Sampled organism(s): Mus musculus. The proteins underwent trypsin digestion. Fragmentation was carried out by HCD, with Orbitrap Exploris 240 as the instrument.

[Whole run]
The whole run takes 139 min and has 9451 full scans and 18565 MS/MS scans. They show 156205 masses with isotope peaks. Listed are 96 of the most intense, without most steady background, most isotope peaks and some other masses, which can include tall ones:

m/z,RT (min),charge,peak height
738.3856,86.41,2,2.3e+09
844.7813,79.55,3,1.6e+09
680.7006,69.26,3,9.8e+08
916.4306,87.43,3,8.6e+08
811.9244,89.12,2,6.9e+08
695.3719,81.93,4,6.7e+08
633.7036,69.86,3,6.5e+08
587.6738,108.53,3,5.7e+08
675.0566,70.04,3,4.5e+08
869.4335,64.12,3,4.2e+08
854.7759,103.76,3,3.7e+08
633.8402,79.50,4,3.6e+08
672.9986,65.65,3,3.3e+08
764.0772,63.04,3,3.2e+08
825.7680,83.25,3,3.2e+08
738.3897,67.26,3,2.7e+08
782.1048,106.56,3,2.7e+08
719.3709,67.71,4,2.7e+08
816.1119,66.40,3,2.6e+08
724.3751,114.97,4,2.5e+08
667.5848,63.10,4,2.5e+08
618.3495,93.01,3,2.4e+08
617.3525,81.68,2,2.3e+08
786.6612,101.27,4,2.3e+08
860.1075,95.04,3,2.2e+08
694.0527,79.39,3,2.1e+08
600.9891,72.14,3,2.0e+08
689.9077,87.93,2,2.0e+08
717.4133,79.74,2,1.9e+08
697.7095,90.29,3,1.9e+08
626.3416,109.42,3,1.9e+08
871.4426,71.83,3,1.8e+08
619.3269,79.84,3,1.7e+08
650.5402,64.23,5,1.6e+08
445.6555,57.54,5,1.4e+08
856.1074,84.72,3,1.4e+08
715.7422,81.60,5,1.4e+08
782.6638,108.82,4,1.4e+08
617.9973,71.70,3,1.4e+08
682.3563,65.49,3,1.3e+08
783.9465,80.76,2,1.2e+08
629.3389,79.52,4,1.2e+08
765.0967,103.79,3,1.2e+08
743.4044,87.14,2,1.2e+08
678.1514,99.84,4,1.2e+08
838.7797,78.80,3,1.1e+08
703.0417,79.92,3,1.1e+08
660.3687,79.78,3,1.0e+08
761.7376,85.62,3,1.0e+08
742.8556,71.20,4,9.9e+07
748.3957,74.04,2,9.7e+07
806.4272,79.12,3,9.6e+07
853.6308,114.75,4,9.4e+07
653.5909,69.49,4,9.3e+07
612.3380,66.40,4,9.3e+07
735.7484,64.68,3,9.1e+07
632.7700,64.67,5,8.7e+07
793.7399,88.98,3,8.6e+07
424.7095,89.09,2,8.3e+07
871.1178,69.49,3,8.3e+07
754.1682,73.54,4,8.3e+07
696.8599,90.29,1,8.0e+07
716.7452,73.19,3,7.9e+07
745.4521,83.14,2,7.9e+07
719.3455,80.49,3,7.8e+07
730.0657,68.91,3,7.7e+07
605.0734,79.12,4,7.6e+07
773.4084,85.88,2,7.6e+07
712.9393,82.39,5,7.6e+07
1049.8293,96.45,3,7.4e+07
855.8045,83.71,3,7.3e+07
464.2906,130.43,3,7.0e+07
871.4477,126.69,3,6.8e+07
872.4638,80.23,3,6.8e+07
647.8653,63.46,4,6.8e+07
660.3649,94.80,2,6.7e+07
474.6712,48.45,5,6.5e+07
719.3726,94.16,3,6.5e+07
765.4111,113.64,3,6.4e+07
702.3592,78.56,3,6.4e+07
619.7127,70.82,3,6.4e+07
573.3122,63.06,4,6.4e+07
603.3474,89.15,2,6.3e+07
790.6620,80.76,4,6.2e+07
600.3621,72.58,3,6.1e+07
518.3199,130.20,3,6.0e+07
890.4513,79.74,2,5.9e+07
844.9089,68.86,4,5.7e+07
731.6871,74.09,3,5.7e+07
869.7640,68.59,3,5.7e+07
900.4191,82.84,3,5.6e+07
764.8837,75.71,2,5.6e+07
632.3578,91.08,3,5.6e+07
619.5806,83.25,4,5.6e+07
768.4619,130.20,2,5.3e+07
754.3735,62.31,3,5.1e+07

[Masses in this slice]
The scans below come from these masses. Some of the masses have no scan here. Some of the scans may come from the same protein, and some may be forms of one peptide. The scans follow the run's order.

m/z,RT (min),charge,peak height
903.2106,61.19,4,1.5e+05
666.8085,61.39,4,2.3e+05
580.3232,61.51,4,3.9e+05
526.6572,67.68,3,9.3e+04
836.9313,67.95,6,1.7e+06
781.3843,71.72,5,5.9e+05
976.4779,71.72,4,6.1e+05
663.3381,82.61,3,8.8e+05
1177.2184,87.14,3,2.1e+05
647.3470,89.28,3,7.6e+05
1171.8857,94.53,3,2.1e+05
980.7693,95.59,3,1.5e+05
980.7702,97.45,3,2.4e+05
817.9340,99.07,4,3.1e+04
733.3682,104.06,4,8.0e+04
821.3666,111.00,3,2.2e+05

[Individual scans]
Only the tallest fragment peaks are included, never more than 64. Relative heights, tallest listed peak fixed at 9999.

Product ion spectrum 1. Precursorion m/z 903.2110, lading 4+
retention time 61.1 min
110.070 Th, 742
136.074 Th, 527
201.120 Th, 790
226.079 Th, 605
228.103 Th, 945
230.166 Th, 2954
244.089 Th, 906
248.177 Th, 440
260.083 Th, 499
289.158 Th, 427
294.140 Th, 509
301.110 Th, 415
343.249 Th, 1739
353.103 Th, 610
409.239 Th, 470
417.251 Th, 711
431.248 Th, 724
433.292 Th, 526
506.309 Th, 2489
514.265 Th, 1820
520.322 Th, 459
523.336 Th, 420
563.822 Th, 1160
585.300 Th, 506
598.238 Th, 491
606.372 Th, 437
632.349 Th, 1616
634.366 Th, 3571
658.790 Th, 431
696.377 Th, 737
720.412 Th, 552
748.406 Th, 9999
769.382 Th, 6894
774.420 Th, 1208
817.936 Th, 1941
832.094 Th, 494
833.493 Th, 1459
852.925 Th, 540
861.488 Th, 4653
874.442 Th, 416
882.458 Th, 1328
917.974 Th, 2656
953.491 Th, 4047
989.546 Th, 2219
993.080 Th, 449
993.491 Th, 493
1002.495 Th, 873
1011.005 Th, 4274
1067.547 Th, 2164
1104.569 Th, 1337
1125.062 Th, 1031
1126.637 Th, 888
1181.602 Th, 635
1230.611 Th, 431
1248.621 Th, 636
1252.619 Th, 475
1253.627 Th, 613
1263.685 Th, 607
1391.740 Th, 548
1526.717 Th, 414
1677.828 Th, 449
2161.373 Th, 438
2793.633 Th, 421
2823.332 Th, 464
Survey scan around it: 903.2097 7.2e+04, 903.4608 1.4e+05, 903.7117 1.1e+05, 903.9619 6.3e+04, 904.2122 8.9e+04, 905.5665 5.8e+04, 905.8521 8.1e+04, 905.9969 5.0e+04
Possible peptides:
1. [TMT6plex]-IYQNIQDGSLDLDAAESGVQHK[TMT6plex]PSAPQGGR - 99%
From: Ras-related protein Rab-14 (Rab14, Q91V41) (or a close relative)
Annotation:
110.070 Th, 742 [immonium H]
136.074 Th, 527 [immonium Y]
201.120 Th, 790 [internal SL]
226.079 Th, 605 [unassigned]
228.103 Th, 945 [unassigned]
230.166 Th, 2954 [intact tag]
244.089 Th, 906 [internal QD]
248.177 Th, 440 [unassigned]
260.083 Th, 499 [internal DGS]
289.158 Th, 427 [y_3]
294.140 Th, 509 [unassigned]
301.110 Th, 415 [internal QDG]
343.249 Th, 1739 [b_1]
353.103 Th, 610 [unassigned]
409.239 Th, 470 [unassigned]
417.251 Th, 711 [unassigned]
431.248 Th, 724 [unassigned]
433.292 Th, 526 [unassigned]
506.309 Th, 2489 [b_2]
514.265 Th, 1820 [y_5]
520.322 Th, 459 [unassigned]
523.336 Th, 420 [unassigned]
563.822 Th, 1160 [y_9++]
585.300 Th, 506 [y_6]
598.238 Th, 491 [unassigned]
606.372 Th, 437 [a_3]
632.349 Th, 1616 [y_10++]
634.366 Th, 3571 [b_3]
658.790 Th, 431 [unassigned]
696.377 Th, 737 [y_11++]
720.412 Th, 552 [a_4]
748.406 Th, 9999 [b_4]
769.382 Th, 6894 [y_8]
774.420 Th, 1208 [y_13++]
817.936 Th, 1941 [y_14++]
832.094 Th, 494 [unassigned]
833.493 Th, 1459 [a_5]
852.925 Th, 540 [unassigned]
861.488 Th, 4653 [b_5]
874.442 Th, 416 [unassigned]
882.458 Th, 1328 [y_15++]
917.974 Th, 2656 [y_16++]
953.491 Th, 4047 [y_17++]
989.546 Th, 2219 [b_6]
993.080 Th, 449 [unassigned]
993.491 Th, 493 [unassigned]
1002.495 Th, 873 [y_18-NH3++]
1011.005 Th, 4274 [y_18++]
1067.547 Th, 2164 [y_19++]
1104.569 Th, 1337 [b_7]
1125.062 Th, 1031 [y_20++]
1126.637 Th, 888 [y_9]
1181.602 Th, 635 [y_21++]
1230.611 Th, 431 [b_9-H2O]
1248.621 Th, 636 [b_9]
1252.619 Th, 475 [unassigned]
1253.627 Th, 613 [y_23++]
1263.685 Th, 607 [y_10]
1391.740 Th, 548 [y_11]
1526.717 Th, 414 [unassigned]
1677.828 Th, 449 [unassigned]
2161.373 Th, 438 [unassigned]
2793.633 Th, 421 [unassigned]
2823.332 Th, 464 [unassigned]

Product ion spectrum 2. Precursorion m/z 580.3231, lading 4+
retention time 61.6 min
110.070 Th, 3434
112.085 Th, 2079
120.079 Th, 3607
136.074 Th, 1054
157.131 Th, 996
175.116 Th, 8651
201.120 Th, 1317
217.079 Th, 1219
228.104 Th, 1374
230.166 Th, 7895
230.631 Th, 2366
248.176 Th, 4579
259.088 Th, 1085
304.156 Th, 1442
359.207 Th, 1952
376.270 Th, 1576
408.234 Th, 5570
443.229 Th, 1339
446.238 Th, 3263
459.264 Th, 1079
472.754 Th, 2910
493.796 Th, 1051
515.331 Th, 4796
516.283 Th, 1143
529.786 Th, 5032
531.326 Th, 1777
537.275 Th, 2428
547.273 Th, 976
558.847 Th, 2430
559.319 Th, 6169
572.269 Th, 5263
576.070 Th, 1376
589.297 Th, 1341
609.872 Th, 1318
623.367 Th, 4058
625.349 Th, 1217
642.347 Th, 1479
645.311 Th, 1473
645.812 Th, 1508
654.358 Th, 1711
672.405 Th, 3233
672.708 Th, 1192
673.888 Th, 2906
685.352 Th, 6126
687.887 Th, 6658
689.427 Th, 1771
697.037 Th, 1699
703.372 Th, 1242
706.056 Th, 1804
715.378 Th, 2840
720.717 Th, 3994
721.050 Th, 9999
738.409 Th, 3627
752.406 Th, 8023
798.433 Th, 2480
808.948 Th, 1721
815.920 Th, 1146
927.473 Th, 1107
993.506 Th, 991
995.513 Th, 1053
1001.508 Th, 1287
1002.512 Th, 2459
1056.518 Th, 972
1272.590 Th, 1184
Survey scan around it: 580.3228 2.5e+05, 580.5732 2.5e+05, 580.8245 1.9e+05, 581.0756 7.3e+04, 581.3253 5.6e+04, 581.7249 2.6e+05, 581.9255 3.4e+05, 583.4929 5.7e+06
Possible peptides:
1. [TMT6plex]-ESIIK[TMT6plex]SEEELLERER - 99%
From: SH3 and PX domain-containing protein 2B (Sh3pxd2b, A2AAY5)
Annotation:
110.070 Th, 3434 [unassigned]
112.085 Th, 2079 [immonium R-NH3]
120.079 Th, 3607 [unassigned]
136.074 Th, 1054 [unassigned]
157.131 Th, 996 [unassigned]
175.116 Th, 8651 [y_1]
201.120 Th, 1317 [internal SI]
217.079 Th, 1219 [internal SE]
228.104 Th, 1374 [unassigned]
230.166 Th, 7895 [intact tag]
230.631 Th, 2366 [y_3++]
248.176 Th, 4579 [unassigned]
259.088 Th, 1085 [internal EE]
304.156 Th, 1442 [y_2]
359.207 Th, 1952 [b_1]
376.270 Th, 1576 [unassigned]
408.234 Th, 5570 [y_6++]
443.229 Th, 1339 [y_3-NH3]
446.238 Th, 3263 [b_2]
459.264 Th, 1079 [unassigned]
472.754 Th, 2910 [y_7++]
493.796 Th, 1051 [unassigned]
515.331 Th, 4796 [b_5++]
516.283 Th, 1143 [unassigned]
529.786 Th, 5032 [unassigned]
531.326 Th, 1777 [a_3]
537.275 Th, 2428 [y_8++]
547.273 Th, 976 [unassigned]
558.847 Th, 2430 [b_6++]
559.319 Th, 6169 [b_3]
572.269 Th, 5263 [y_4-NH3]
576.070 Th, 1376 [unassigned]
589.297 Th, 1341 [y_4]
609.872 Th, 1318 [unassigned]
623.367 Th, 4058 [b_7++]
625.349 Th, 1217 [unassigned]
642.347 Th, 1479 [unassigned]
645.311 Th, 1473 [y_10++]
645.812 Th, 1508 [y_10++ isotope]
654.358 Th, 1711 [unassigned]
672.405 Th, 3233 [b_4]
672.708 Th, 1192 [unassigned]
673.888 Th, 2906 [unassigned]
685.352 Th, 6126 [y_5-NH3]
687.887 Th, 6658 [b_8++]
689.427 Th, 1771 [unassigned]
697.037 Th, 1699 [unassigned]
703.372 Th, 1242 [internal K[TMT6plex]SEE]
706.056 Th, 1804 [unassigned]
715.378 Th, 2840 [unassigned]
720.717 Th, 3994 [unassigned]
721.050 Th, 9999 [unassigned]
738.409 Th, 3627 [unassigned]
752.406 Th, 8023 [b_9++]
798.433 Th, 2480 [y_6-NH3]
808.948 Th, 1721 [b_10++]
815.920 Th, 1146 [unassigned]
927.473 Th, 1107 [y_7-NH3]
993.506 Th, 991 [unassigned]
995.513 Th, 1053 [unassigned]
1001.508 Th, 1287 [unassigned]
1002.512 Th, 2459 [unassigned]
1056.518 Th, 972 [y_8-NH3]
1272.590 Th, 1184 [y_10-NH3]

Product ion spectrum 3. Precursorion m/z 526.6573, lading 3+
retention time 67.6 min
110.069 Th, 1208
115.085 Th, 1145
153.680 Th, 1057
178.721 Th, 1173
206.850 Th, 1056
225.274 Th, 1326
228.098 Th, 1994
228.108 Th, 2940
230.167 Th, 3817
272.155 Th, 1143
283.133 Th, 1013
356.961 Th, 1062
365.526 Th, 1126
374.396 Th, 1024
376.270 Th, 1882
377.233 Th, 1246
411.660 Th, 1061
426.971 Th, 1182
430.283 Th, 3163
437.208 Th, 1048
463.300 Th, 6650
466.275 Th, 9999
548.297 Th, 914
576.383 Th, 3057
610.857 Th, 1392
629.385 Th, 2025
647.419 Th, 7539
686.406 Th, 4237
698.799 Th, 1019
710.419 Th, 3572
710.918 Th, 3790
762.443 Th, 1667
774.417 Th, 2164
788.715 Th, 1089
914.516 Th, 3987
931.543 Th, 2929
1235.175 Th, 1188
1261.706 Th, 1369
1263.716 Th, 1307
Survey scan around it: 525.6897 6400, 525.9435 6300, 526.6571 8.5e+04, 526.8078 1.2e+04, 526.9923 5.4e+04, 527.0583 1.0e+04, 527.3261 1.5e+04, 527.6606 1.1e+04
Possible peptides:
1. [TMT6plex]-FIRGLDALSK[TMT6plex] - 99%
From: Ryanodine receptor 2 (Ryr2, E9Q401)
Annotation:
110.069 Th, 1208 [unassigned]
115.085 Th, 1145 [unassigned]
153.680 Th, 1057 [unassigned]
178.721 Th, 1173 [unassigned]
206.850 Th, 1056 [unassigned]
225.274 Th, 1326 [unassigned]
228.098 Th, 1994 [unassigned]
228.108 Th, 2940 [unassigned]
230.167 Th, 3817 [intact tag]
272.155 Th, 1143 [internal ALS]
283.133 Th, 1013 [unassigned]
356.961 Th, 1062 [unassigned]
365.526 Th, 1126 [unassigned]
374.396 Th, 1024 [unassigned]
376.270 Th, 1882 [y_1]
377.233 Th, 1246 [b_1]
411.660 Th, 1061 [unassigned]
426.971 Th, 1182 [unassigned]
430.283 Th, 3163 [unassigned]
437.208 Th, 1048 [unassigned]
463.300 Th, 6650 [y_2]
466.275 Th, 9999 [b_6++]
548.297 Th, 914 [unassigned]
576.383 Th, 3057 [y_3]
610.857 Th, 1392 [unassigned]
629.385 Th, 2025 [b_3-NH3]
647.419 Th, 7539 [y_4]
686.406 Th, 4237 [b_4-NH3]
698.799 Th, 1019 [unassigned]
710.419 Th, 3572 [unassigned]
710.918 Th, 3790 [unassigned]
762.443 Th, 1667 [y_5]
774.417 Th, 2164 [unassigned]
788.715 Th, 1089 [unassigned]
914.516 Th, 3987 [b_6-NH3]
931.543 Th, 2929 [b_6]
1235.175 Th, 1188 [unassigned]
1261.706 Th, 1369 [unassigned]
1263.716 Th, 1307 [unassigned]

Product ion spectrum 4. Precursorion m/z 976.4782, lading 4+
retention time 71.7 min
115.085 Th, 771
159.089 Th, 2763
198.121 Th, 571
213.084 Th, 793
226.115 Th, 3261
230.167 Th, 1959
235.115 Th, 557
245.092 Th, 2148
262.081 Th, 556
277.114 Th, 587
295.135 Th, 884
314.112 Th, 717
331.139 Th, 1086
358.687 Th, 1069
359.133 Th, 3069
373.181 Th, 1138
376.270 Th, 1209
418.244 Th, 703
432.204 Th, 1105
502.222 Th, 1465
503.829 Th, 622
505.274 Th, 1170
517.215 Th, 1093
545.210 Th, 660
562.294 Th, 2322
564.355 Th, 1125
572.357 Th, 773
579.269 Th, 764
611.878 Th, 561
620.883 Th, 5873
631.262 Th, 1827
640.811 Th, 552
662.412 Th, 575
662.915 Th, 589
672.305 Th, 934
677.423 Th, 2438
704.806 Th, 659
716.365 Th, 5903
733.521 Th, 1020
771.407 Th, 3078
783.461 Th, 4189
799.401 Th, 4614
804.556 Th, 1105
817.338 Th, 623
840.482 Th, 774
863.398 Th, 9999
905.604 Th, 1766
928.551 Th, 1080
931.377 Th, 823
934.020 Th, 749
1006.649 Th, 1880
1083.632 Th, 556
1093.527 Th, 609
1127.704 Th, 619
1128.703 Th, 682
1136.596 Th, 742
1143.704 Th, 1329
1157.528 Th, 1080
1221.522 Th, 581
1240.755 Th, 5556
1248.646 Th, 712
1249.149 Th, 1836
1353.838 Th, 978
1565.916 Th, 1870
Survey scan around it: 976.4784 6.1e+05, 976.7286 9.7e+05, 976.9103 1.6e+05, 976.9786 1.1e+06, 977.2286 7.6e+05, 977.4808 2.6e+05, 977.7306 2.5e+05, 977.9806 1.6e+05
Possible peptides:
1. [TMT6plex]-STSGPGM[Oxidation]PM[Oxidation]NWPQFEEWNPDLPHTTAK[TMT6plex]K[TMT6plex] - 99%
From: Protein kinase C and casein kinase substrate in neurons protein 1 (Pacsin1, Q61644)
Annotation:
115.085 Th, 771 [unassigned]
159.089 Th, 2763 [immonium W]
198.121 Th, 571 [internal PQ-CO]
213.084 Th, 793 [internal PD]
226.115 Th, 3261 [internal PQ]
230.167 Th, 1959 [intact tag]
235.115 Th, 557 [internal PH]
245.092 Th, 2148 [internal M[Oxidation]P]
262.081 Th, 556 [internal M[Oxidation]N]
277.114 Th, 587 [internal FE]
295.135 Th, 884 [unassigned]
314.112 Th, 717 [unassigned]
331.139 Th, 1086 [unassigned]
358.687 Th, 1069 [unassigned]
359.133 Th, 3069 [internal PM[Oxidation]N]
373.181 Th, 1138 [internal PQF]
376.270 Th, 1209 [y_1]
418.244 Th, 703 [b_2]
432.204 Th, 1105 [unassigned]
502.222 Th, 1465 [internal PQFE]
503.829 Th, 622 [y_5++]
505.274 Th, 1170 [b_3]
517.215 Th, 1093 [unassigned]
545.210 Th, 660 [internal PM[Oxidation]NW]
562.294 Th, 2322 [b_4]
564.355 Th, 1125 [unassigned]
572.357 Th, 773 [y_6++]
579.269 Th, 764 [unassigned]
611.878 Th, 561 [y_7-H2O++]
620.883 Th, 5873 [y_7++]
631.262 Th, 1827 [internal PQFEE]
640.811 Th, 552 [unassigned]
662.412 Th, 575 [unassigned]
662.915 Th, 589 [unassigned]
672.305 Th, 934 [unassigned]
677.423 Th, 2438 [y_8++]
704.806 Th, 659 [unassigned]
716.365 Th, 5903 [b_6]
733.521 Th, 1020 [y_2]
771.407 Th, 3078 [unassigned]
783.461 Th, 4189 [y_10++]
799.401 Th, 4614 [b_7-CH4SO]
804.556 Th, 1105 [y_3]
817.338 Th, 623 [internal PQFEEW]
840.482 Th, 774 [y_11++]
863.398 Th, 9999 [b_7]
905.604 Th, 1766 [y_4]
928.551 Th, 1080 [unassigned]
931.377 Th, 823 [unassigned]
934.020 Th, 749 [unassigned]
1006.649 Th, 1880 [y_5]
1083.632 Th, 556 [unassigned]
1093.527 Th, 609 [unassigned]
1127.704 Th, 619 [unassigned]
1128.703 Th, 682 [unassigned]
1136.596 Th, 742 [unassigned]
1143.704 Th, 1329 [y_6]
1157.528 Th, 1080 [b_10-CH4SO]
1221.522 Th, 581 [b_10]
1240.755 Th, 5556 [y_7]
1248.646 Th, 712 [y_17++]
1249.149 Th, 1836 [y_17++ isotope]
1353.838 Th, 978 [y_8]
1565.916 Th, 1870 [y_10]

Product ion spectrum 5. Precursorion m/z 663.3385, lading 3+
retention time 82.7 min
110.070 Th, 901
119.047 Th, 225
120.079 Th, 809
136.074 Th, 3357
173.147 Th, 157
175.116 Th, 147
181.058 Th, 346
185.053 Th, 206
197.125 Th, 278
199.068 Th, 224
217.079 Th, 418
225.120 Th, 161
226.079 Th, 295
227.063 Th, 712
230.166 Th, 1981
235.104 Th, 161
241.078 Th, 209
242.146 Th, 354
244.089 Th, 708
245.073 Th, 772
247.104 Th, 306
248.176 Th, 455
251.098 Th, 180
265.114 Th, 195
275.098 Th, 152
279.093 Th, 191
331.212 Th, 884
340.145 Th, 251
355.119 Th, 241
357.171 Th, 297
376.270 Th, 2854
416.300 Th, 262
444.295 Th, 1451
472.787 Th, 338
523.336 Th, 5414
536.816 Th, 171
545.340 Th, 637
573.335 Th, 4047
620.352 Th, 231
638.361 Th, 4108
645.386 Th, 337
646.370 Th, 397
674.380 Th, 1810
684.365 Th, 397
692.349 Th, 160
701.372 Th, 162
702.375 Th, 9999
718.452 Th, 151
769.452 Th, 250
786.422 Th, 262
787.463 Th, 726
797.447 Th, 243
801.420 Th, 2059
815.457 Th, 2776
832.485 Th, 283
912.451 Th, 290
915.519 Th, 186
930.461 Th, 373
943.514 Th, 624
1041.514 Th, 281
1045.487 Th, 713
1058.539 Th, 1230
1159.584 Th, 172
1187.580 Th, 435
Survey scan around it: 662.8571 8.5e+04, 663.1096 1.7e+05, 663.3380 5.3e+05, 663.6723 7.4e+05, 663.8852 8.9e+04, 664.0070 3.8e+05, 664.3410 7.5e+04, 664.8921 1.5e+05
Possible peptides:
1. [TMT6plex]-TLEELQDEYDFK[TMT6plex] - 99%
From: Signal transducer and activator of transcription 1 (Stat1, P42225)
Annotation:
110.070 Th, 901 [unassigned]
119.047 Th, 225 [unassigned]
120.079 Th, 809 [immonium F]
136.074 Th, 3357 [immonium Y]
173.147 Th, 157 [unassigned]
175.116 Th, 147 [unassigned]
181.058 Th, 346 [unassigned]
185.053 Th, 206 [unassigned]
197.125 Th, 278 [unassigned]
199.068 Th, 224 [unassigned]
217.079 Th, 418 [internal DE-CO]
225.120 Th, 161 [unassigned]
226.079 Th, 295 [unassigned]
227.063 Th, 712 [internal DE-H2O]
230.166 Th, 1981 [intact tag]
235.104 Th, 161 [unassigned]
241.078 Th, 209 [unassigned]
242.146 Th, 354 [internal LQ]
244.089 Th, 708 [internal QD]
245.073 Th, 772 [internal DE]
247.104 Th, 306 [unassigned]
248.176 Th, 455 [unassigned]
251.098 Th, 180 [internal YD-CO]
265.114 Th, 195 [unassigned]
275.098 Th, 152 [unassigned]
279.093 Th, 191 [internal YD]
331.212 Th, 884 [b_1]
340.145 Th, 251 [unassigned]
355.119 Th, 241 [unassigned]
357.171 Th, 297 [internal LQD]
376.270 Th, 2854 [y_1]
416.300 Th, 262 [a_2]
444.295 Th, 1451 [b_2]
472.787 Th, 338 [unassigned]
523.336 Th, 5414 [y_2]
536.816 Th, 171 [unassigned]
545.340 Th, 637 [a_3]
573.335 Th, 4047 [b_3]
620.352 Th, 231 [y_3-H2O]
638.361 Th, 4108 [y_3]
645.386 Th, 337 [unassigned]
646.370 Th, 397 [unassigned]
674.380 Th, 1810 [a_4]
684.365 Th, 397 [b_4-H2O]
692.349 Th, 160 [unassigned]
701.372 Th, 162 [unassigned]
702.375 Th, 9999 [b_4]
718.452 Th, 151 [unassigned]
769.452 Th, 250 [unassigned]
786.422 Th, 262 [unassigned]
787.463 Th, 726 [a_5]
797.447 Th, 243 [b_5-H2O]
801.420 Th, 2059 [y_4]
815.457 Th, 2776 [b_5]
832.485 Th, 283 [unassigned]
912.451 Th, 290 [y_5-H2O]
915.519 Th, 186 [a_6]
930.461 Th, 373 [y_5]
943.514 Th, 624 [b_6]
1041.514 Th, 281 [b_7-NH3]
1045.487 Th, 713 [y_6]
1058.539 Th, 1230 [b_7]
1159.584 Th, 172 [a_8]
1187.580 Th, 435 [b_8]

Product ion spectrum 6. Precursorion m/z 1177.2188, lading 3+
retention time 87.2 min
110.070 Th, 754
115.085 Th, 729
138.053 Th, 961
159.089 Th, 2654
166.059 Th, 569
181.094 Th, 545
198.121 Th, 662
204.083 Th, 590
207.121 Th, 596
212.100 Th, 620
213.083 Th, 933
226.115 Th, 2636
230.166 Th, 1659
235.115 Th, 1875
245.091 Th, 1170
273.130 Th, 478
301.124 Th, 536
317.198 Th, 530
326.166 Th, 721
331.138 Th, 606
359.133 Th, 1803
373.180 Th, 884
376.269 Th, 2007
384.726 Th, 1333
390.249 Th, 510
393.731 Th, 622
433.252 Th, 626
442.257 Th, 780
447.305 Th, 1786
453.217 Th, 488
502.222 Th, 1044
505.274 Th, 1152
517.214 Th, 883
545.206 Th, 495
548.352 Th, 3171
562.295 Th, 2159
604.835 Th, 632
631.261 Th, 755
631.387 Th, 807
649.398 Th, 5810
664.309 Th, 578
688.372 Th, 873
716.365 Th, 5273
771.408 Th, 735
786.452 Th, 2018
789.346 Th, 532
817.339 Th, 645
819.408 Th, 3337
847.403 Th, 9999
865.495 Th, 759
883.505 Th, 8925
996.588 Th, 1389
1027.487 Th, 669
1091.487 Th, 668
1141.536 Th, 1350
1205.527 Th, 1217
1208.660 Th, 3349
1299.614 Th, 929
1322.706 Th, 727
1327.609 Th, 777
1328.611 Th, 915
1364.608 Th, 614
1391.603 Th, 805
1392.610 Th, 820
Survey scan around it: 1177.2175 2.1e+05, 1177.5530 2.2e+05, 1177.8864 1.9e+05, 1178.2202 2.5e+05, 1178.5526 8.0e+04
Against scan 4, the neutral mass is about 373.25 Da lighter. The peaks in common include scan 4's b_3, b_4, b_6 and y_1.
Possible peptides:
1. [TMT6plex]-STSGPGMPM[Oxidation]NWPQFEEWNPDLPHTTAK[TMT6plex] - 99%
From: Protein kinase C and casein kinase substrate in neurons protein 1 (Pacsin1, Q61644)
Annotation:
110.070 Th, 754 [immonium H]
115.085 Th, 729 [unassigned]
138.053 Th, 961 [unassigned]
159.089 Th, 2654 [immonium W]
166.059 Th, 569 [unassigned]
181.094 Th, 545 [unassigned]
198.121 Th, 662 [internal PQ-CO]
204.083 Th, 590 [unassigned]
207.121 Th, 596 [internal PH-CO]
212.100 Th, 620 [internal NP]
213.083 Th, 933 [internal PD]
226.115 Th, 2636 [internal PQ]
230.166 Th, 1659 [intact tag]
235.115 Th, 1875 [internal PH]
245.091 Th, 1170 [internal PM[Oxidation]]
273.130 Th, 478 [internal NW-CO]
301.124 Th, 536 [internal NW]
317.198 Th, 530 [b_1]
326.166 Th, 721 [internal PDL]
331.138 Th, 606 [unassigned]
359.133 Th, 1803 [internal PM[Oxidation]N]
373.180 Th, 884 [internal PQF]
376.269 Th, 2007 [y_1]
384.726 Th, 1333 [y_5-H2O++]
390.249 Th, 510 [a_2]
393.731 Th, 622 [y_5++]
433.252 Th, 626 [y_6-H2O++]
442.257 Th, 780 [y_6++]
447.305 Th, 1786 [y_2]
453.217 Th, 488 [unassigned]
502.222 Th, 1044 [internal PQFE]
505.274 Th, 1152 [b_3]
517.214 Th, 883 [unassigned]
545.206 Th, 495 [internal PM[Oxidation]NW]
548.352 Th, 3171 [y_3]
562.295 Th, 2159 [b_4]
604.835 Th, 632 [y_9++]
631.261 Th, 755 [internal PQFEE]
631.387 Th, 807 [y_4-H2O]
649.398 Th, 5810 [y_4]
664.309 Th, 578 [unassigned]
688.372 Th, 873 [a_6]
716.365 Th, 5273 [b_6]
771.408 Th, 735 [unassigned]
786.452 Th, 2018 [y_5]
789.346 Th, 532 [unassigned]
817.339 Th, 645 [internal PQFEEW]
819.408 Th, 3337 [y_12++]
847.403 Th, 9999 [b_7]
865.495 Th, 759 [y_6-H2O]
883.505 Th, 8925 [y_6]
996.588 Th, 1389 [y_7]
1027.487 Th, 669 [b_9-CH4SO]
1091.487 Th, 668 [b_9]
1141.536 Th, 1350 [b_10-CH4SO]
1205.527 Th, 1217 [b_10]
1208.660 Th, 3349 [y_9]
1299.614 Th, 929 [unassigned]
1322.706 Th, 727 [y_10]
1327.609 Th, 777 [b_11-CH4SO]
1328.611 Th, 915 [b_11-CH4SO isotope]
1364.608 Th, 614 [unassigned]
1391.603 Th, 805 [b_11]
1392.610 Th, 820 [b_11 isotope]

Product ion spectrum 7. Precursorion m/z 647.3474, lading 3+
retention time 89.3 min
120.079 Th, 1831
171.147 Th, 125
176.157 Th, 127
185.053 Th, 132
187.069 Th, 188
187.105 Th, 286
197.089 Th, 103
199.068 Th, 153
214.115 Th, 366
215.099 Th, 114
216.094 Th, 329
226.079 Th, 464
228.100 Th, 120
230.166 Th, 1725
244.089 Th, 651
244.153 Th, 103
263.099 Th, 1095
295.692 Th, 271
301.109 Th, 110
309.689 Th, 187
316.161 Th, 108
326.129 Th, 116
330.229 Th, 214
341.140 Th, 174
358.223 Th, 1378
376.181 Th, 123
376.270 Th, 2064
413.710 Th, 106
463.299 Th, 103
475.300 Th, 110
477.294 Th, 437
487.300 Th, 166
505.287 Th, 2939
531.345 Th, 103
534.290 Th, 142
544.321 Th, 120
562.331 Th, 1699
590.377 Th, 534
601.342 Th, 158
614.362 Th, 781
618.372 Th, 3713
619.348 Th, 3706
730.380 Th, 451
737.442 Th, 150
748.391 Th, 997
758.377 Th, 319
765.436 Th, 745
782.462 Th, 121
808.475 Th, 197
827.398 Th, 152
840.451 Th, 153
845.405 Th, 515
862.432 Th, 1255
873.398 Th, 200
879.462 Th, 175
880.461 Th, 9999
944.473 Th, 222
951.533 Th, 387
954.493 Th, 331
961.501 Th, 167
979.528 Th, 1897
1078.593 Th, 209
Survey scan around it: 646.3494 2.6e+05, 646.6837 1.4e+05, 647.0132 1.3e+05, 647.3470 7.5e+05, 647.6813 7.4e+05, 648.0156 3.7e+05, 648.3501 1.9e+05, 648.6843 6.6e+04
Possible peptides:
1. [TMT6plex]-QFIFDVVNEGGEK[TMT6plex] - 99%
From: Ryanodine receptor 2 (Ryr2, E9Q401)
Annotation:
120.079 Th, 1831 [immonium F]
171.147 Th, 125 [unassigned]
176.157 Th, 127 [unassigned]
185.053 Th, 132 [unassigned]
187.069 Th, 188 [internal EG]
187.105 Th, 286 [internal DV-CO]
197.089 Th, 103 [unassigned]
199.068 Th, 153 [unassigned]
214.115 Th, 366 [internal VN]
215.099 Th, 114 [internal DV]
216.094 Th, 329 [internal NE-CO]
226.079 Th, 464 [internal NE-H2O]
228.100 Th, 120 [unassigned]
230.166 Th, 1725 [intact tag]
244.089 Th, 651 [internal NE]
244.153 Th, 103 [y_2-H2O++]
263.099 Th, 1095 [internal FD]
295.692 Th, 271 [unassigned]
301.109 Th, 110 [internal NEG]
309.689 Th, 187 [unassigned]
316.161 Th, 108 [unassigned]
326.129 Th, 116 [unassigned]
330.229 Th, 214 [a_1]
341.140 Th, 174 [unassigned]
358.223 Th, 1378 [b_1]
376.181 Th, 123 [internal IFD]
376.270 Th, 2064 [y_1]
413.710 Th, 106 [unassigned]
463.299 Th, 103 [unassigned]
475.300 Th, 110 [unassigned]
477.294 Th, 437 [a_2]
487.300 Th, 166 [y_2-H2O]
505.287 Th, 2939 [b_2]
531.345 Th, 103 [unassigned]
534.290 Th, 142 [unassigned]
544.321 Th, 120 [y_3-H2O]
562.331 Th, 1699 [y_3]
590.377 Th, 534 [a_3]
601.342 Th, 158 [y_4-H2O]
614.362 Th, 781 [unassigned]
618.372 Th, 3713 [b_3]
619.348 Th, 3706 [y_4]
730.380 Th, 451 [y_5-H2O]
737.442 Th, 150 [a_4]
748.391 Th, 997 [y_5]
758.377 Th, 319 [unassigned]
765.436 Th, 745 [b_4]
782.462 Th, 121 [unassigned]
808.475 Th, 197 [unassigned]
827.398 Th, 152 [unassigned]
840.451 Th, 153 [unassigned]
845.405 Th, 515 [y_6-NH3]
862.432 Th, 1255 [y_6]
873.398 Th, 200 [unassigned]
879.462 Th, 175 [unassigned]
880.461 Th, 9999 [b_5]
944.473 Th, 222 [y_7-NH3]
951.533 Th, 387 [a_6]
954.493 Th, 331 [unassigned]
961.501 Th, 167 [y_7]
979.528 Th, 1897 [b_6]
1078.593 Th, 209 [b_7]

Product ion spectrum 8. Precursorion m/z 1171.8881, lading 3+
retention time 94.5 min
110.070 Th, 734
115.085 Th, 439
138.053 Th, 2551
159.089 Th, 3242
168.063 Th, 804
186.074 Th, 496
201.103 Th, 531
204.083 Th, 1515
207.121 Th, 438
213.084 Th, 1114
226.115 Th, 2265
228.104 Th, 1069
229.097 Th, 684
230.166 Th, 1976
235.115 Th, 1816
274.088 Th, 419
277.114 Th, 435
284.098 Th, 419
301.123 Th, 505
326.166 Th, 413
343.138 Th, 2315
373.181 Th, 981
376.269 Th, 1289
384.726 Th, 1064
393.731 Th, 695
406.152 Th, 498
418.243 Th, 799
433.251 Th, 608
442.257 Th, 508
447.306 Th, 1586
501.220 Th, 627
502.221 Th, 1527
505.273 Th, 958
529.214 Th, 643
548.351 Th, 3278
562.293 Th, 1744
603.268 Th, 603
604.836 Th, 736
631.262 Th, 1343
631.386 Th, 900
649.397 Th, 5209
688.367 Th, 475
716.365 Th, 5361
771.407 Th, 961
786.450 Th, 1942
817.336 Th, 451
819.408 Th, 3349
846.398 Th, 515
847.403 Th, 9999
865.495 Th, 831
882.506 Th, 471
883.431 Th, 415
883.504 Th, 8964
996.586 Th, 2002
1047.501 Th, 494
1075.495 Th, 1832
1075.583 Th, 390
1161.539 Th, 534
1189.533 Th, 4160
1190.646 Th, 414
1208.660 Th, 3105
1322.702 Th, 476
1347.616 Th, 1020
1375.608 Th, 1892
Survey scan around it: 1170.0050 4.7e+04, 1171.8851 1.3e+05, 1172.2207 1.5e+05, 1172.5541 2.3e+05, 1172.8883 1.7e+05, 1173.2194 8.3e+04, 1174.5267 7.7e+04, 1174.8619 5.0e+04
Compared with scan 6, this peptide measures about 15.99 Da lighter. Recurring here: scan 6's y_5++, y_6, y_6++, y_7, y_9, y_9++, y_10 and y_12++. Shifted by that mass: scan 6's b_9 to 1075.495, b_10 to 1189.533, b_11 to 1375.608.
Possible peptides:
1. [TMT6plex]-STSGPGMPMNWPQFEEWNPDLPHTTAK[TMT6plex] - 99%
From: Protein kinase C and casein kinase substrate in neurons protein 1 (Pacsin1, Q61644)
Annotation:
110.070 Th, 734 [immonium H]
115.085 Th, 439 [unassigned]
138.053 Th, 2551 [unassigned]
159.089 Th, 3242 [immonium W]
168.063 Th, 804 [unassigned]
186.074 Th, 496 [unassigned]
201.103 Th, 531 [internal MP-CO]
204.083 Th, 1515 [unassigned]
207.121 Th, 438 [internal PH-CO]
213.084 Th, 1114 [internal PD]
226.115 Th, 2265 [internal PQ]
228.104 Th, 1069 [unassigned]
229.097 Th, 684 [internal MP]
230.166 Th, 1976 [intact tag]
235.115 Th, 1816 [internal PH]
274.088 Th, 419 [unassigned]
277.114 Th, 435 [internal FE]
284.098 Th, 419 [unassigned]
301.123 Th, 505 [internal NW]
326.166 Th, 413 [internal PDL]
343.138 Th, 2315 [internal PMN]
373.181 Th, 981 [internal PQF]
376.269 Th, 1289 [y_1]
384.726 Th, 1064 [y_5-H2O++]
393.731 Th, 695 [y_5++]
406.152 Th, 498 [internal FEE]
418.243 Th, 799 [b_2]
433.251 Th, 608 [y_6-H2O++]
442.257 Th, 508 [y_6++]
447.306 Th, 1586 [y_2]
501.220 Th, 627 [unassigned]
502.221 Th, 1527 [internal PQFE]
505.273 Th, 958 [b_3]
529.214 Th, 643 [internal PMNW]
548.351 Th, 3278 [y_3]
562.293 Th, 1744 [b_4]
603.268 Th, 603 [unassigned]
604.836 Th, 736 [y_9++]
631.262 Th, 1343 [internal PQFEE]
631.386 Th, 900 [y_4-H2O]
649.397 Th, 5209 [y_4]
688.367 Th, 475 [a_6]
716.365 Th, 5361 [b_6]
771.407 Th, 961 [unassigned]
786.450 Th, 1942 [y_5]
817.336 Th, 451 [internal PQFEEW]
819.408 Th, 3349 [y_12++]
846.398 Th, 515 [unassigned]
847.403 Th, 9999 [b_7]
865.495 Th, 831 [y_6-H2O]
882.506 Th, 471 [unassigned]
883.431 Th, 415 [unassigned]
883.504 Th, 8964 [y_6]
996.586 Th, 2002 [y_7]
1047.501 Th, 494 [a_9]
1075.495 Th, 1832 [b_9]
1075.583 Th, 390 [unassigned]
1161.539 Th, 534 [a_10]
1189.533 Th, 4160 [b_10]
1190.646 Th, 414 [y_9-H2O]
1208.660 Th, 3105 [y_9]
1322.702 Th, 476 [y_10]
1347.616 Th, 1020 [a_11]
1375.608 Th, 1892 [b_11]

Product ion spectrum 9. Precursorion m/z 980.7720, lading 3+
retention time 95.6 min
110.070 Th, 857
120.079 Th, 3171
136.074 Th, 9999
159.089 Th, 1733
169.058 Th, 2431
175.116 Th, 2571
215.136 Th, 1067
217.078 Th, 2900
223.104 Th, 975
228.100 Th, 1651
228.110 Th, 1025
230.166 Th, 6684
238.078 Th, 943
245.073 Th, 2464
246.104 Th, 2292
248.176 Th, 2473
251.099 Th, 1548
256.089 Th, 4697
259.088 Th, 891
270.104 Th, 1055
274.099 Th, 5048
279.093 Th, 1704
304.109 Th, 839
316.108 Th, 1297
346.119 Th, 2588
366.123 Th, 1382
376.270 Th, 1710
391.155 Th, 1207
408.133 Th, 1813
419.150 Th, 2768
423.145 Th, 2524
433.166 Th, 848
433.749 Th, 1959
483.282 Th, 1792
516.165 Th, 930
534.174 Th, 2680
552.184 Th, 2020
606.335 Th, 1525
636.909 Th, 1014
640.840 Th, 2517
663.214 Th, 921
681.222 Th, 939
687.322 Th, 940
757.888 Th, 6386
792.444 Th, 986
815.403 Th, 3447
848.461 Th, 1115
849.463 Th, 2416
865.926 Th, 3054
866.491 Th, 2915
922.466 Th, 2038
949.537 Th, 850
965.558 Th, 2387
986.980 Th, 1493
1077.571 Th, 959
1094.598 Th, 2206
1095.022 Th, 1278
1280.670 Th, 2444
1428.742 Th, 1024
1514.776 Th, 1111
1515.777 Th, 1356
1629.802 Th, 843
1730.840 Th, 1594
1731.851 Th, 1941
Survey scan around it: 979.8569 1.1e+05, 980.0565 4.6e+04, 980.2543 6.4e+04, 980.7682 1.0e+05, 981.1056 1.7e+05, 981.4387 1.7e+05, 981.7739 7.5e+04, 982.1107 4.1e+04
Possible peptides:
1. [Acetyl]-SGSYDEASEEITDSFWEVGNYK[TMT6plex]R - 99%
From: Protein kinase C and casein kinase substrate in neurons protein 1 (Pacsin1, Q61644)
Annotation:
110.070 Th, 857 [unassigned]
120.079 Th, 3171 [immonium F]
136.074 Th, 9999 [immonium Y]
159.089 Th, 1733 [immonium W]
169.058 Th, 2431 [b_2-H2O]
175.116 Th, 2571 [y_1]
215.136 Th, 1067 [internal IT]
217.078 Th, 2900 [internal SE]
223.104 Th, 975 [internal SY-CO]
228.100 Th, 1651 [unassigned]
228.110 Th, 1025 [unassigned]
230.166 Th, 6684 [intact tag]
238.078 Th, 943 [unassigned]
245.073 Th, 2464 [internal DE]
246.104 Th, 2292 [a_3]
248.176 Th, 2473 [unassigned]
251.099 Th, 1548 [internal SY]
256.089 Th, 4697 [b_3-H2O]
259.088 Th, 891 [internal EE]
270.104 Th, 1055 [unassigned]
274.099 Th, 5048 [b_3]
279.093 Th, 1704 [internal YD]
304.109 Th, 839 [internal TDS]
316.108 Th, 1297 [internal DEA]
346.119 Th, 2588 [internal SEE]
366.123 Th, 1382 [internal SYD]
376.270 Th, 1710 [unassigned]
391.155 Th, 1207 [unassigned]
408.133 Th, 1813 [internal YDE]
419.150 Th, 2768 [b_4-H2O]
423.145 Th, 2524 [internal GSYD]
433.166 Th, 848 [unassigned]
433.749 Th, 1959 [y_5++]
483.282 Th, 1792 [y_6++]
516.165 Th, 930 [unassigned]
534.174 Th, 2680 [b_5-H2O]
552.184 Th, 2020 [b_5]
606.335 Th, 1525 [unassigned]
636.909 Th, 1014 [unassigned]
640.840 Th, 2517 [y_8++]
663.214 Th, 921 [b_6-H2O]
681.222 Th, 939 [b_6]
687.322 Th, 940 [unassigned]
757.888 Th, 6386 [y_10++]
792.444 Th, 986 [y_4-NH3]
815.403 Th, 3447 [y_11++]
848.461 Th, 1115 [unassigned]
849.463 Th, 2416 [y_5-NH3]
865.926 Th, 3054 [y_12++]
866.491 Th, 2915 [y_5]
922.466 Th, 2038 [y_13++]
949.537 Th, 850 [unassigned]
965.558 Th, 2387 [y_6]
986.980 Th, 1493 [y_14++]
1077.571 Th, 959 [y_7-NH3]
1094.598 Th, 2206 [y_7]
1095.022 Th, 1278 [y_16++]
1280.670 Th, 2444 [y_8]
1428.742 Th, 1024 [unassigned]
1514.776 Th, 1111 [y_10]
1515.777 Th, 1356 [y_10 isotope]
1629.802 Th, 843 [y_11]
1730.840 Th, 1594 [y_12]
1731.851 Th, 1941 [y_12 isotope]

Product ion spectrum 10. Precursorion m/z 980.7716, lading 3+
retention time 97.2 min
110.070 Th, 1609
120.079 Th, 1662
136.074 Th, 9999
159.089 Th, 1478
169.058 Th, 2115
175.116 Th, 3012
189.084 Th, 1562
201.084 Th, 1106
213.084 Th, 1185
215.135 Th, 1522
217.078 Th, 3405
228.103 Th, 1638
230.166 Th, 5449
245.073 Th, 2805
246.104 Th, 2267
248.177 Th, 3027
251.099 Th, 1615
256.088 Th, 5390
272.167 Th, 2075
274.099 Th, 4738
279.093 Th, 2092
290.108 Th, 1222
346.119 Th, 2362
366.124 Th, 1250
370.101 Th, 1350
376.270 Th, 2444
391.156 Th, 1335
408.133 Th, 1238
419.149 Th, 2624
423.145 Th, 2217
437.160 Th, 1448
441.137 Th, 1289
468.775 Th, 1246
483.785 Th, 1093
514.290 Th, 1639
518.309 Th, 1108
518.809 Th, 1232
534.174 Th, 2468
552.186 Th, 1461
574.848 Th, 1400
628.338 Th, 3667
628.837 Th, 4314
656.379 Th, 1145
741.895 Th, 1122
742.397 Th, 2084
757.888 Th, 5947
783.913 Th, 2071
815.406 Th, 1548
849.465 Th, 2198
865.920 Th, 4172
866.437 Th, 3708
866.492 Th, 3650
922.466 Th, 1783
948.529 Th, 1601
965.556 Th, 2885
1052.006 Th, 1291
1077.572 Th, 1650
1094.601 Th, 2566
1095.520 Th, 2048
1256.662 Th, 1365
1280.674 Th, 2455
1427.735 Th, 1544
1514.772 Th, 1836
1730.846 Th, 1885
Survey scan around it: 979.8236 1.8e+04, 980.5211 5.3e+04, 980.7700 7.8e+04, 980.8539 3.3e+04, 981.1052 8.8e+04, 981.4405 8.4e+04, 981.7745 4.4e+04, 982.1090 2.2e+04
The same precursor as scan 9, but 2 min later. The peaks in common include scan 9's y_7, y_8, y_10, y_10++, y_11++, y_12, y_12++ and y_13++.
Possible peptides:
1. [Acetyl]-SGSYDEASEEITDSFWEVGNYK[TMT6plex]R - 99%
From: Protein kinase C and casein kinase substrate in neurons protein 1 (Pacsin1, Q61644)
Annotation:
110.070 Th, 1609 [unassigned]
120.079 Th, 1662 [immonium F]
136.074 Th, 9999 [immonium Y]
159.089 Th, 1478 [immonium W]
169.058 Th, 2115 [b_2-H2O]
175.116 Th, 3012 [y_1]
189.084 Th, 1562 [internal SE-CO]
201.084 Th, 1106 [internal EA]
213.084 Th, 1185 [unassigned]
215.135 Th, 1522 [internal IT]
217.078 Th, 3405 [internal SE]
228.103 Th, 1638 [unassigned]
230.166 Th, 5449 [intact tag]
245.073 Th, 2805 [internal DE]
246.104 Th, 2267 [a_3]
248.177 Th, 3027 [unassigned]
251.099 Th, 1615 [internal SY]
256.088 Th, 5390 [b_3-H2O]
272.167 Th, 2075 [unassigned]
274.099 Th, 4738 [b_3]
279.093 Th, 2092 [internal YD]
290.108 Th, 1222 [unassigned]
346.119 Th, 2362 [internal SEE]
366.124 Th, 1250 [internal SYD]
370.101 Th, 1350 [unassigned]
376.270 Th, 2444 [unassigned]
391.156 Th, 1335 [unassigned]
408.133 Th, 1238 [internal YDE]
419.149 Th, 2624 [b_4-H2O]
423.145 Th, 2217 [internal GSYD]
437.160 Th, 1448 [b_4]
441.137 Th, 1289 [unassigned]
468.775 Th, 1246 [unassigned]
483.785 Th, 1093 [unassigned]
514.290 Th, 1639 [unassigned]
518.309 Th, 1108 [unassigned]
518.809 Th, 1232 [unassigned]
534.174 Th, 2468 [b_5-H2O]
552.186 Th, 1461 [b_5]
574.848 Th, 1400 [unassigned]
628.338 Th, 3667 [unassigned]
628.837 Th, 4314 [unassigned]
656.379 Th, 1145 [unassigned]
741.895 Th, 1122 [unassigned]
742.397 Th, 2084 [unassigned]
757.888 Th, 5947 [y_10++]
783.913 Th, 2071 [unassigned]
815.406 Th, 1548 [y_11++]
849.465 Th, 2198 [y_5-NH3]
865.920 Th, 4172 [y_12++]
866.437 Th, 3708 [unassigned]
866.492 Th, 3650 [y_5]
922.466 Th, 1783 [y_13++]
948.529 Th, 1601 [y_6-NH3]
965.556 Th, 2885 [y_6]
1052.006 Th, 1291 [unassigned]
1077.572 Th, 1650 [y_7-NH3]
1094.601 Th, 2566 [y_7]
1095.520 Th, 2048 [unassigned]
1256.662 Th, 1365 [unassigned]
1280.674 Th, 2455 [y_8]
1427.735 Th, 1544 [y_9]
1514.772 Th, 1836 [y_10]
1730.846 Th, 1885 [y_12]

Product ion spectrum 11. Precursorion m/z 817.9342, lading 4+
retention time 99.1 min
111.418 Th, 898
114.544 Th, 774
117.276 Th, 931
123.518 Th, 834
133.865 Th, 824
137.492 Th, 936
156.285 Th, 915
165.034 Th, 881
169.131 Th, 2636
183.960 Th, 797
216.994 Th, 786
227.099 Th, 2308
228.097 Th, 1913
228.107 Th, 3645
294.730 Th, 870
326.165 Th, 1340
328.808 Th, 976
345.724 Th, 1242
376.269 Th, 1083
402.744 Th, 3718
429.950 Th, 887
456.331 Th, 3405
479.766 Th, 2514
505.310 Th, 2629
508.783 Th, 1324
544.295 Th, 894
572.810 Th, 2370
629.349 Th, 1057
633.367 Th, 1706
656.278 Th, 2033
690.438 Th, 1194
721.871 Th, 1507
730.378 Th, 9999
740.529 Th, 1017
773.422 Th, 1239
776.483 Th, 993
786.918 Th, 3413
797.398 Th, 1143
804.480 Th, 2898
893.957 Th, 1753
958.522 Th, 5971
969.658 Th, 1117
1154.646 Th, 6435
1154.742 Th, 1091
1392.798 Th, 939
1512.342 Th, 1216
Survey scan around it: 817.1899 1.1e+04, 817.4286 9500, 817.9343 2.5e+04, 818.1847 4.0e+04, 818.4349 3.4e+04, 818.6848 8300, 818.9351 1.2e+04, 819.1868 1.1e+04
Possible peptides:
1. [TMT6plex]-LIPHNPN[Deamidated]AGLSDLMTNPVPVPEVQEK[TMT6plex] - 95%
From: Ryanodine receptor 2 (Ryr2, E9Q401)
Annotation:
111.418 Th, 898 [unassigned]
114.544 Th, 774 [unassigned]
117.276 Th, 931 [unassigned]
123.518 Th, 834 [unassigned]
133.865 Th, 824 [unassigned]
137.492 Th, 936 [unassigned]
156.285 Th, 915 [unassigned]
165.034 Th, 881 [unassigned]
169.131 Th, 2636 [unassigned]
183.960 Th, 797 [unassigned]
216.994 Th, 786 [unassigned]
227.099 Th, 2308 [internal PE]
228.097 Th, 1913 [unassigned]
228.107 Th, 3645 [unassigned]
294.730 Th, 870 [unassigned]
326.165 Th, 1340 [internal VPE]
328.808 Th, 976 [unassigned]
345.724 Th, 1242 [b_4++]
376.269 Th, 1083 [y_1]
402.744 Th, 3718 [b_5++]
429.950 Th, 887 [unassigned]
456.331 Th, 3405 [b_2]
479.766 Th, 2514 [y_6++]
505.310 Th, 2629 [y_2]
508.783 Th, 1324 [b_7++]
544.295 Th, 894 [b_8++]
572.810 Th, 2370 [b_9++]
629.349 Th, 1057 [b_10++]
633.367 Th, 1706 [y_3]
656.278 Th, 2033 [unassigned]
690.438 Th, 1194 [b_4]
721.871 Th, 1507 [b_12-NH3++]
730.378 Th, 9999 [b_12++]
740.529 Th, 1017 [unassigned]
773.422 Th, 1239 [unassigned]
776.483 Th, 993 [a_5]
786.918 Th, 3413 [b_13++]
797.398 Th, 1143 [unassigned]
804.480 Th, 2898 [b_5]
893.957 Th, 1753 [b_15-H2O++]
958.522 Th, 5971 [y_6]
969.658 Th, 1117 [unassigned]
1154.646 Th, 6435 [y_8]
1154.742 Th, 1091 [unassigned]
1392.798 Th, 939 [unassigned]
1512.342 Th, 1216 [unassigned]

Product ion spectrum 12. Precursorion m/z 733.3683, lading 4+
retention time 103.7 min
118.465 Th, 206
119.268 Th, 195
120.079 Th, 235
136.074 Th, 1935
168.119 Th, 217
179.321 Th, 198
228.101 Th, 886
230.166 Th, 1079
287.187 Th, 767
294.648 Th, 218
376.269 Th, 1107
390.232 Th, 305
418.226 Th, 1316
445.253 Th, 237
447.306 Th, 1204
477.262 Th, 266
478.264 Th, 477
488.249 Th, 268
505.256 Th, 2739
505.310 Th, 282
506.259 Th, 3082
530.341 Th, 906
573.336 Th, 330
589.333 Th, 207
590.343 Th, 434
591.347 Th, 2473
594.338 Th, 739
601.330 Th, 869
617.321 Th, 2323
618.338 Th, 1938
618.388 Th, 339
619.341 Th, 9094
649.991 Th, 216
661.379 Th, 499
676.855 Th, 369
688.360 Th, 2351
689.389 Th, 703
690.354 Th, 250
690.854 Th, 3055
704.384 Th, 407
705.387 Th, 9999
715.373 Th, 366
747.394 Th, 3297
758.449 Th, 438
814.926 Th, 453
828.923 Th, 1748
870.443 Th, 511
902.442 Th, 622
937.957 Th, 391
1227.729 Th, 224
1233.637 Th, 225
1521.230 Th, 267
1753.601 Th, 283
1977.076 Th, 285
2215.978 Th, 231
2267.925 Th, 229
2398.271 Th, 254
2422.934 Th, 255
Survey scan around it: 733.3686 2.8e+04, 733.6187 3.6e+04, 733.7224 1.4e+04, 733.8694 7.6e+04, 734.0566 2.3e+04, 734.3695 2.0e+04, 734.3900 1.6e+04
Possible peptides:
1. [TMT6plex]-C[Carbamidomethyl]K[TMT6plex]LEEDFLYM[Oxidation]AYADIM[Oxidation]AK[TMT6plex] - 99%
From: Ryanodine receptor 2 (Ryr2, E9Q401)
Annotation:
118.465 Th, 206 [unassigned]
119.268 Th, 195 [unassigned]
120.079 Th, 235 [immonium F]
136.074 Th, 1935 [immonium Y]
168.119 Th, 217 [unassigned]
179.321 Th, 198 [unassigned]
228.101 Th, 886 [unassigned]
230.166 Th, 1079 [intact tag]
287.187 Th, 767 [unassigned]
294.648 Th, 218 [unassigned]
376.269 Th, 1107 [y_1]
390.232 Th, 305 [unassigned]
418.226 Th, 1316 [unassigned]
445.253 Th, 237 [unassigned]
447.306 Th, 1204 [y_2]
477.262 Th, 266 [unassigned]
478.264 Th, 477 [unassigned]
488.249 Th, 268 [unassigned]
505.256 Th, 2739 [unassigned]
505.310 Th, 282 [unassigned]
506.259 Th, 3082 [unassigned]
530.341 Th, 906 [y_3-CH4SO]
573.336 Th, 330 [unassigned]
589.333 Th, 207 [unassigned]
590.343 Th, 434 [unassigned]
591.347 Th, 2473 [unassigned]
594.338 Th, 739 [y_3]
601.330 Th, 869 [unassigned]
617.321 Th, 2323 [b_6++]
618.338 Th, 1938 [unassigned]
618.388 Th, 339 [unassigned]
619.341 Th, 9094 [unassigned]
649.991 Th, 216 [unassigned]
661.379 Th, 499 [unassigned]
676.855 Th, 369 [unassigned]
688.360 Th, 2351 [unassigned]
689.389 Th, 703 [unassigned]
690.354 Th, 250 [unassigned]
690.854 Th, 3055 [b_7++]
704.384 Th, 407 [unassigned]
705.387 Th, 9999 [unassigned]
715.373 Th, 366 [unassigned]
747.394 Th, 3297 [b_8++]
758.449 Th, 438 [y_5-CH4SO]
814.926 Th, 453 [unassigned]
828.923 Th, 1748 [b_9++]
870.443 Th, 511 [unassigned]
902.442 Th, 622 [b_10++]
937.957 Th, 391 [b_11++]
1227.729 Th, 224 [unassigned]
1233.637 Th, 225 [b_6]
1521.230 Th, 267 [unassigned]
1753.601 Th, 283 [unassigned]
1977.076 Th, 285 [unassigned]
2215.978 Th, 231 [unassigned]
2267.925 Th, 229 [unassigned]
2398.271 Th, 254 [unassigned]
2422.934 Th, 255 [unassigned]

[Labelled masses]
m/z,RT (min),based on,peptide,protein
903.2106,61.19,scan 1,[TMT6plex]-IYQNIQDGSLDLDAAESGVQHK[TMT6plex]PSAPQGGR,Rab14 (or a close relative)
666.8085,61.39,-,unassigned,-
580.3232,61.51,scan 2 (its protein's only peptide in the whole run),[TMT6plex]-ESIIK[TMT6plex]SEEELLERER,Sh3pxd2b (rests on one peptide)
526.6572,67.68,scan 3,[TMT6plex]-FIRGLDALSK[TMT6plex],Ryr2
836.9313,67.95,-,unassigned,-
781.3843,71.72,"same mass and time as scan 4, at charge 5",[TMT6plex]-STSGPGM[Oxidation]PM[Oxidation]NWPQFEEWNPDLPHTTAK[TMT6plex]K[TMT6plex],Pacsin1
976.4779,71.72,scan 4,[TMT6plex]-STSGPGM[Oxidation]PM[Oxidation]NWPQFEEWNPDLPHTTAK[TMT6plex]K[TMT6plex],Pacsin1
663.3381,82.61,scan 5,[TMT6plex]-TLEELQDEYDFK[TMT6plex],Stat1
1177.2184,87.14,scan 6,[TMT6plex]-STSGPGMPM[Oxidation]NWPQFEEWNPDLPHTTAK[TMT6plex],Pacsin1
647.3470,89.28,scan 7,[TMT6plex]-QFIFDVVNEGGEK[TMT6plex],Ryr2
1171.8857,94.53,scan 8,[TMT6plex]-STSGPGMPMNWPQFEEWNPDLPHTTAK[TMT6plex],Pacsin1
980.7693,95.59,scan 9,[Acetyl]-SGSYDEASEEITDSFWEVGNYK[TMT6plex]R,Pacsin1
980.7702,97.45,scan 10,[Acetyl]-SGSYDEASEEITDSFWEVGNYK[TMT6plex]R,Pacsin1
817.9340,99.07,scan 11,[TMT6plex]-LIPHNPN[Deamidated]AGLSDLMTNPVPVPEVQEK[TMT6plex],Ryr2
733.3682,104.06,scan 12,[TMT6plex]-C[Carbamidomethyl]K[TMT6plex]LEEDFLYM[Oxidation]AYADIM[Oxidation]AK[TMT6plex],Ryr2
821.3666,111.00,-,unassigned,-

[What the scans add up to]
- Scans 3, 7, 11 and 12: 4 peptides of Ryanodine receptor 2 (Ryr2, E9Q401). These scans cover residues 429-438, 3679-3696, 4170-4182 and 4392-4417 of its 4966 residues.
- Scans 4, 6, 8, 9 and 10: 3 peptides of Protein kinase C and casein kinase substrate in neurons protein 1 (Pacsin1, Q61644). These scans cover residues 2-24 and 286-313 of its 441 residues.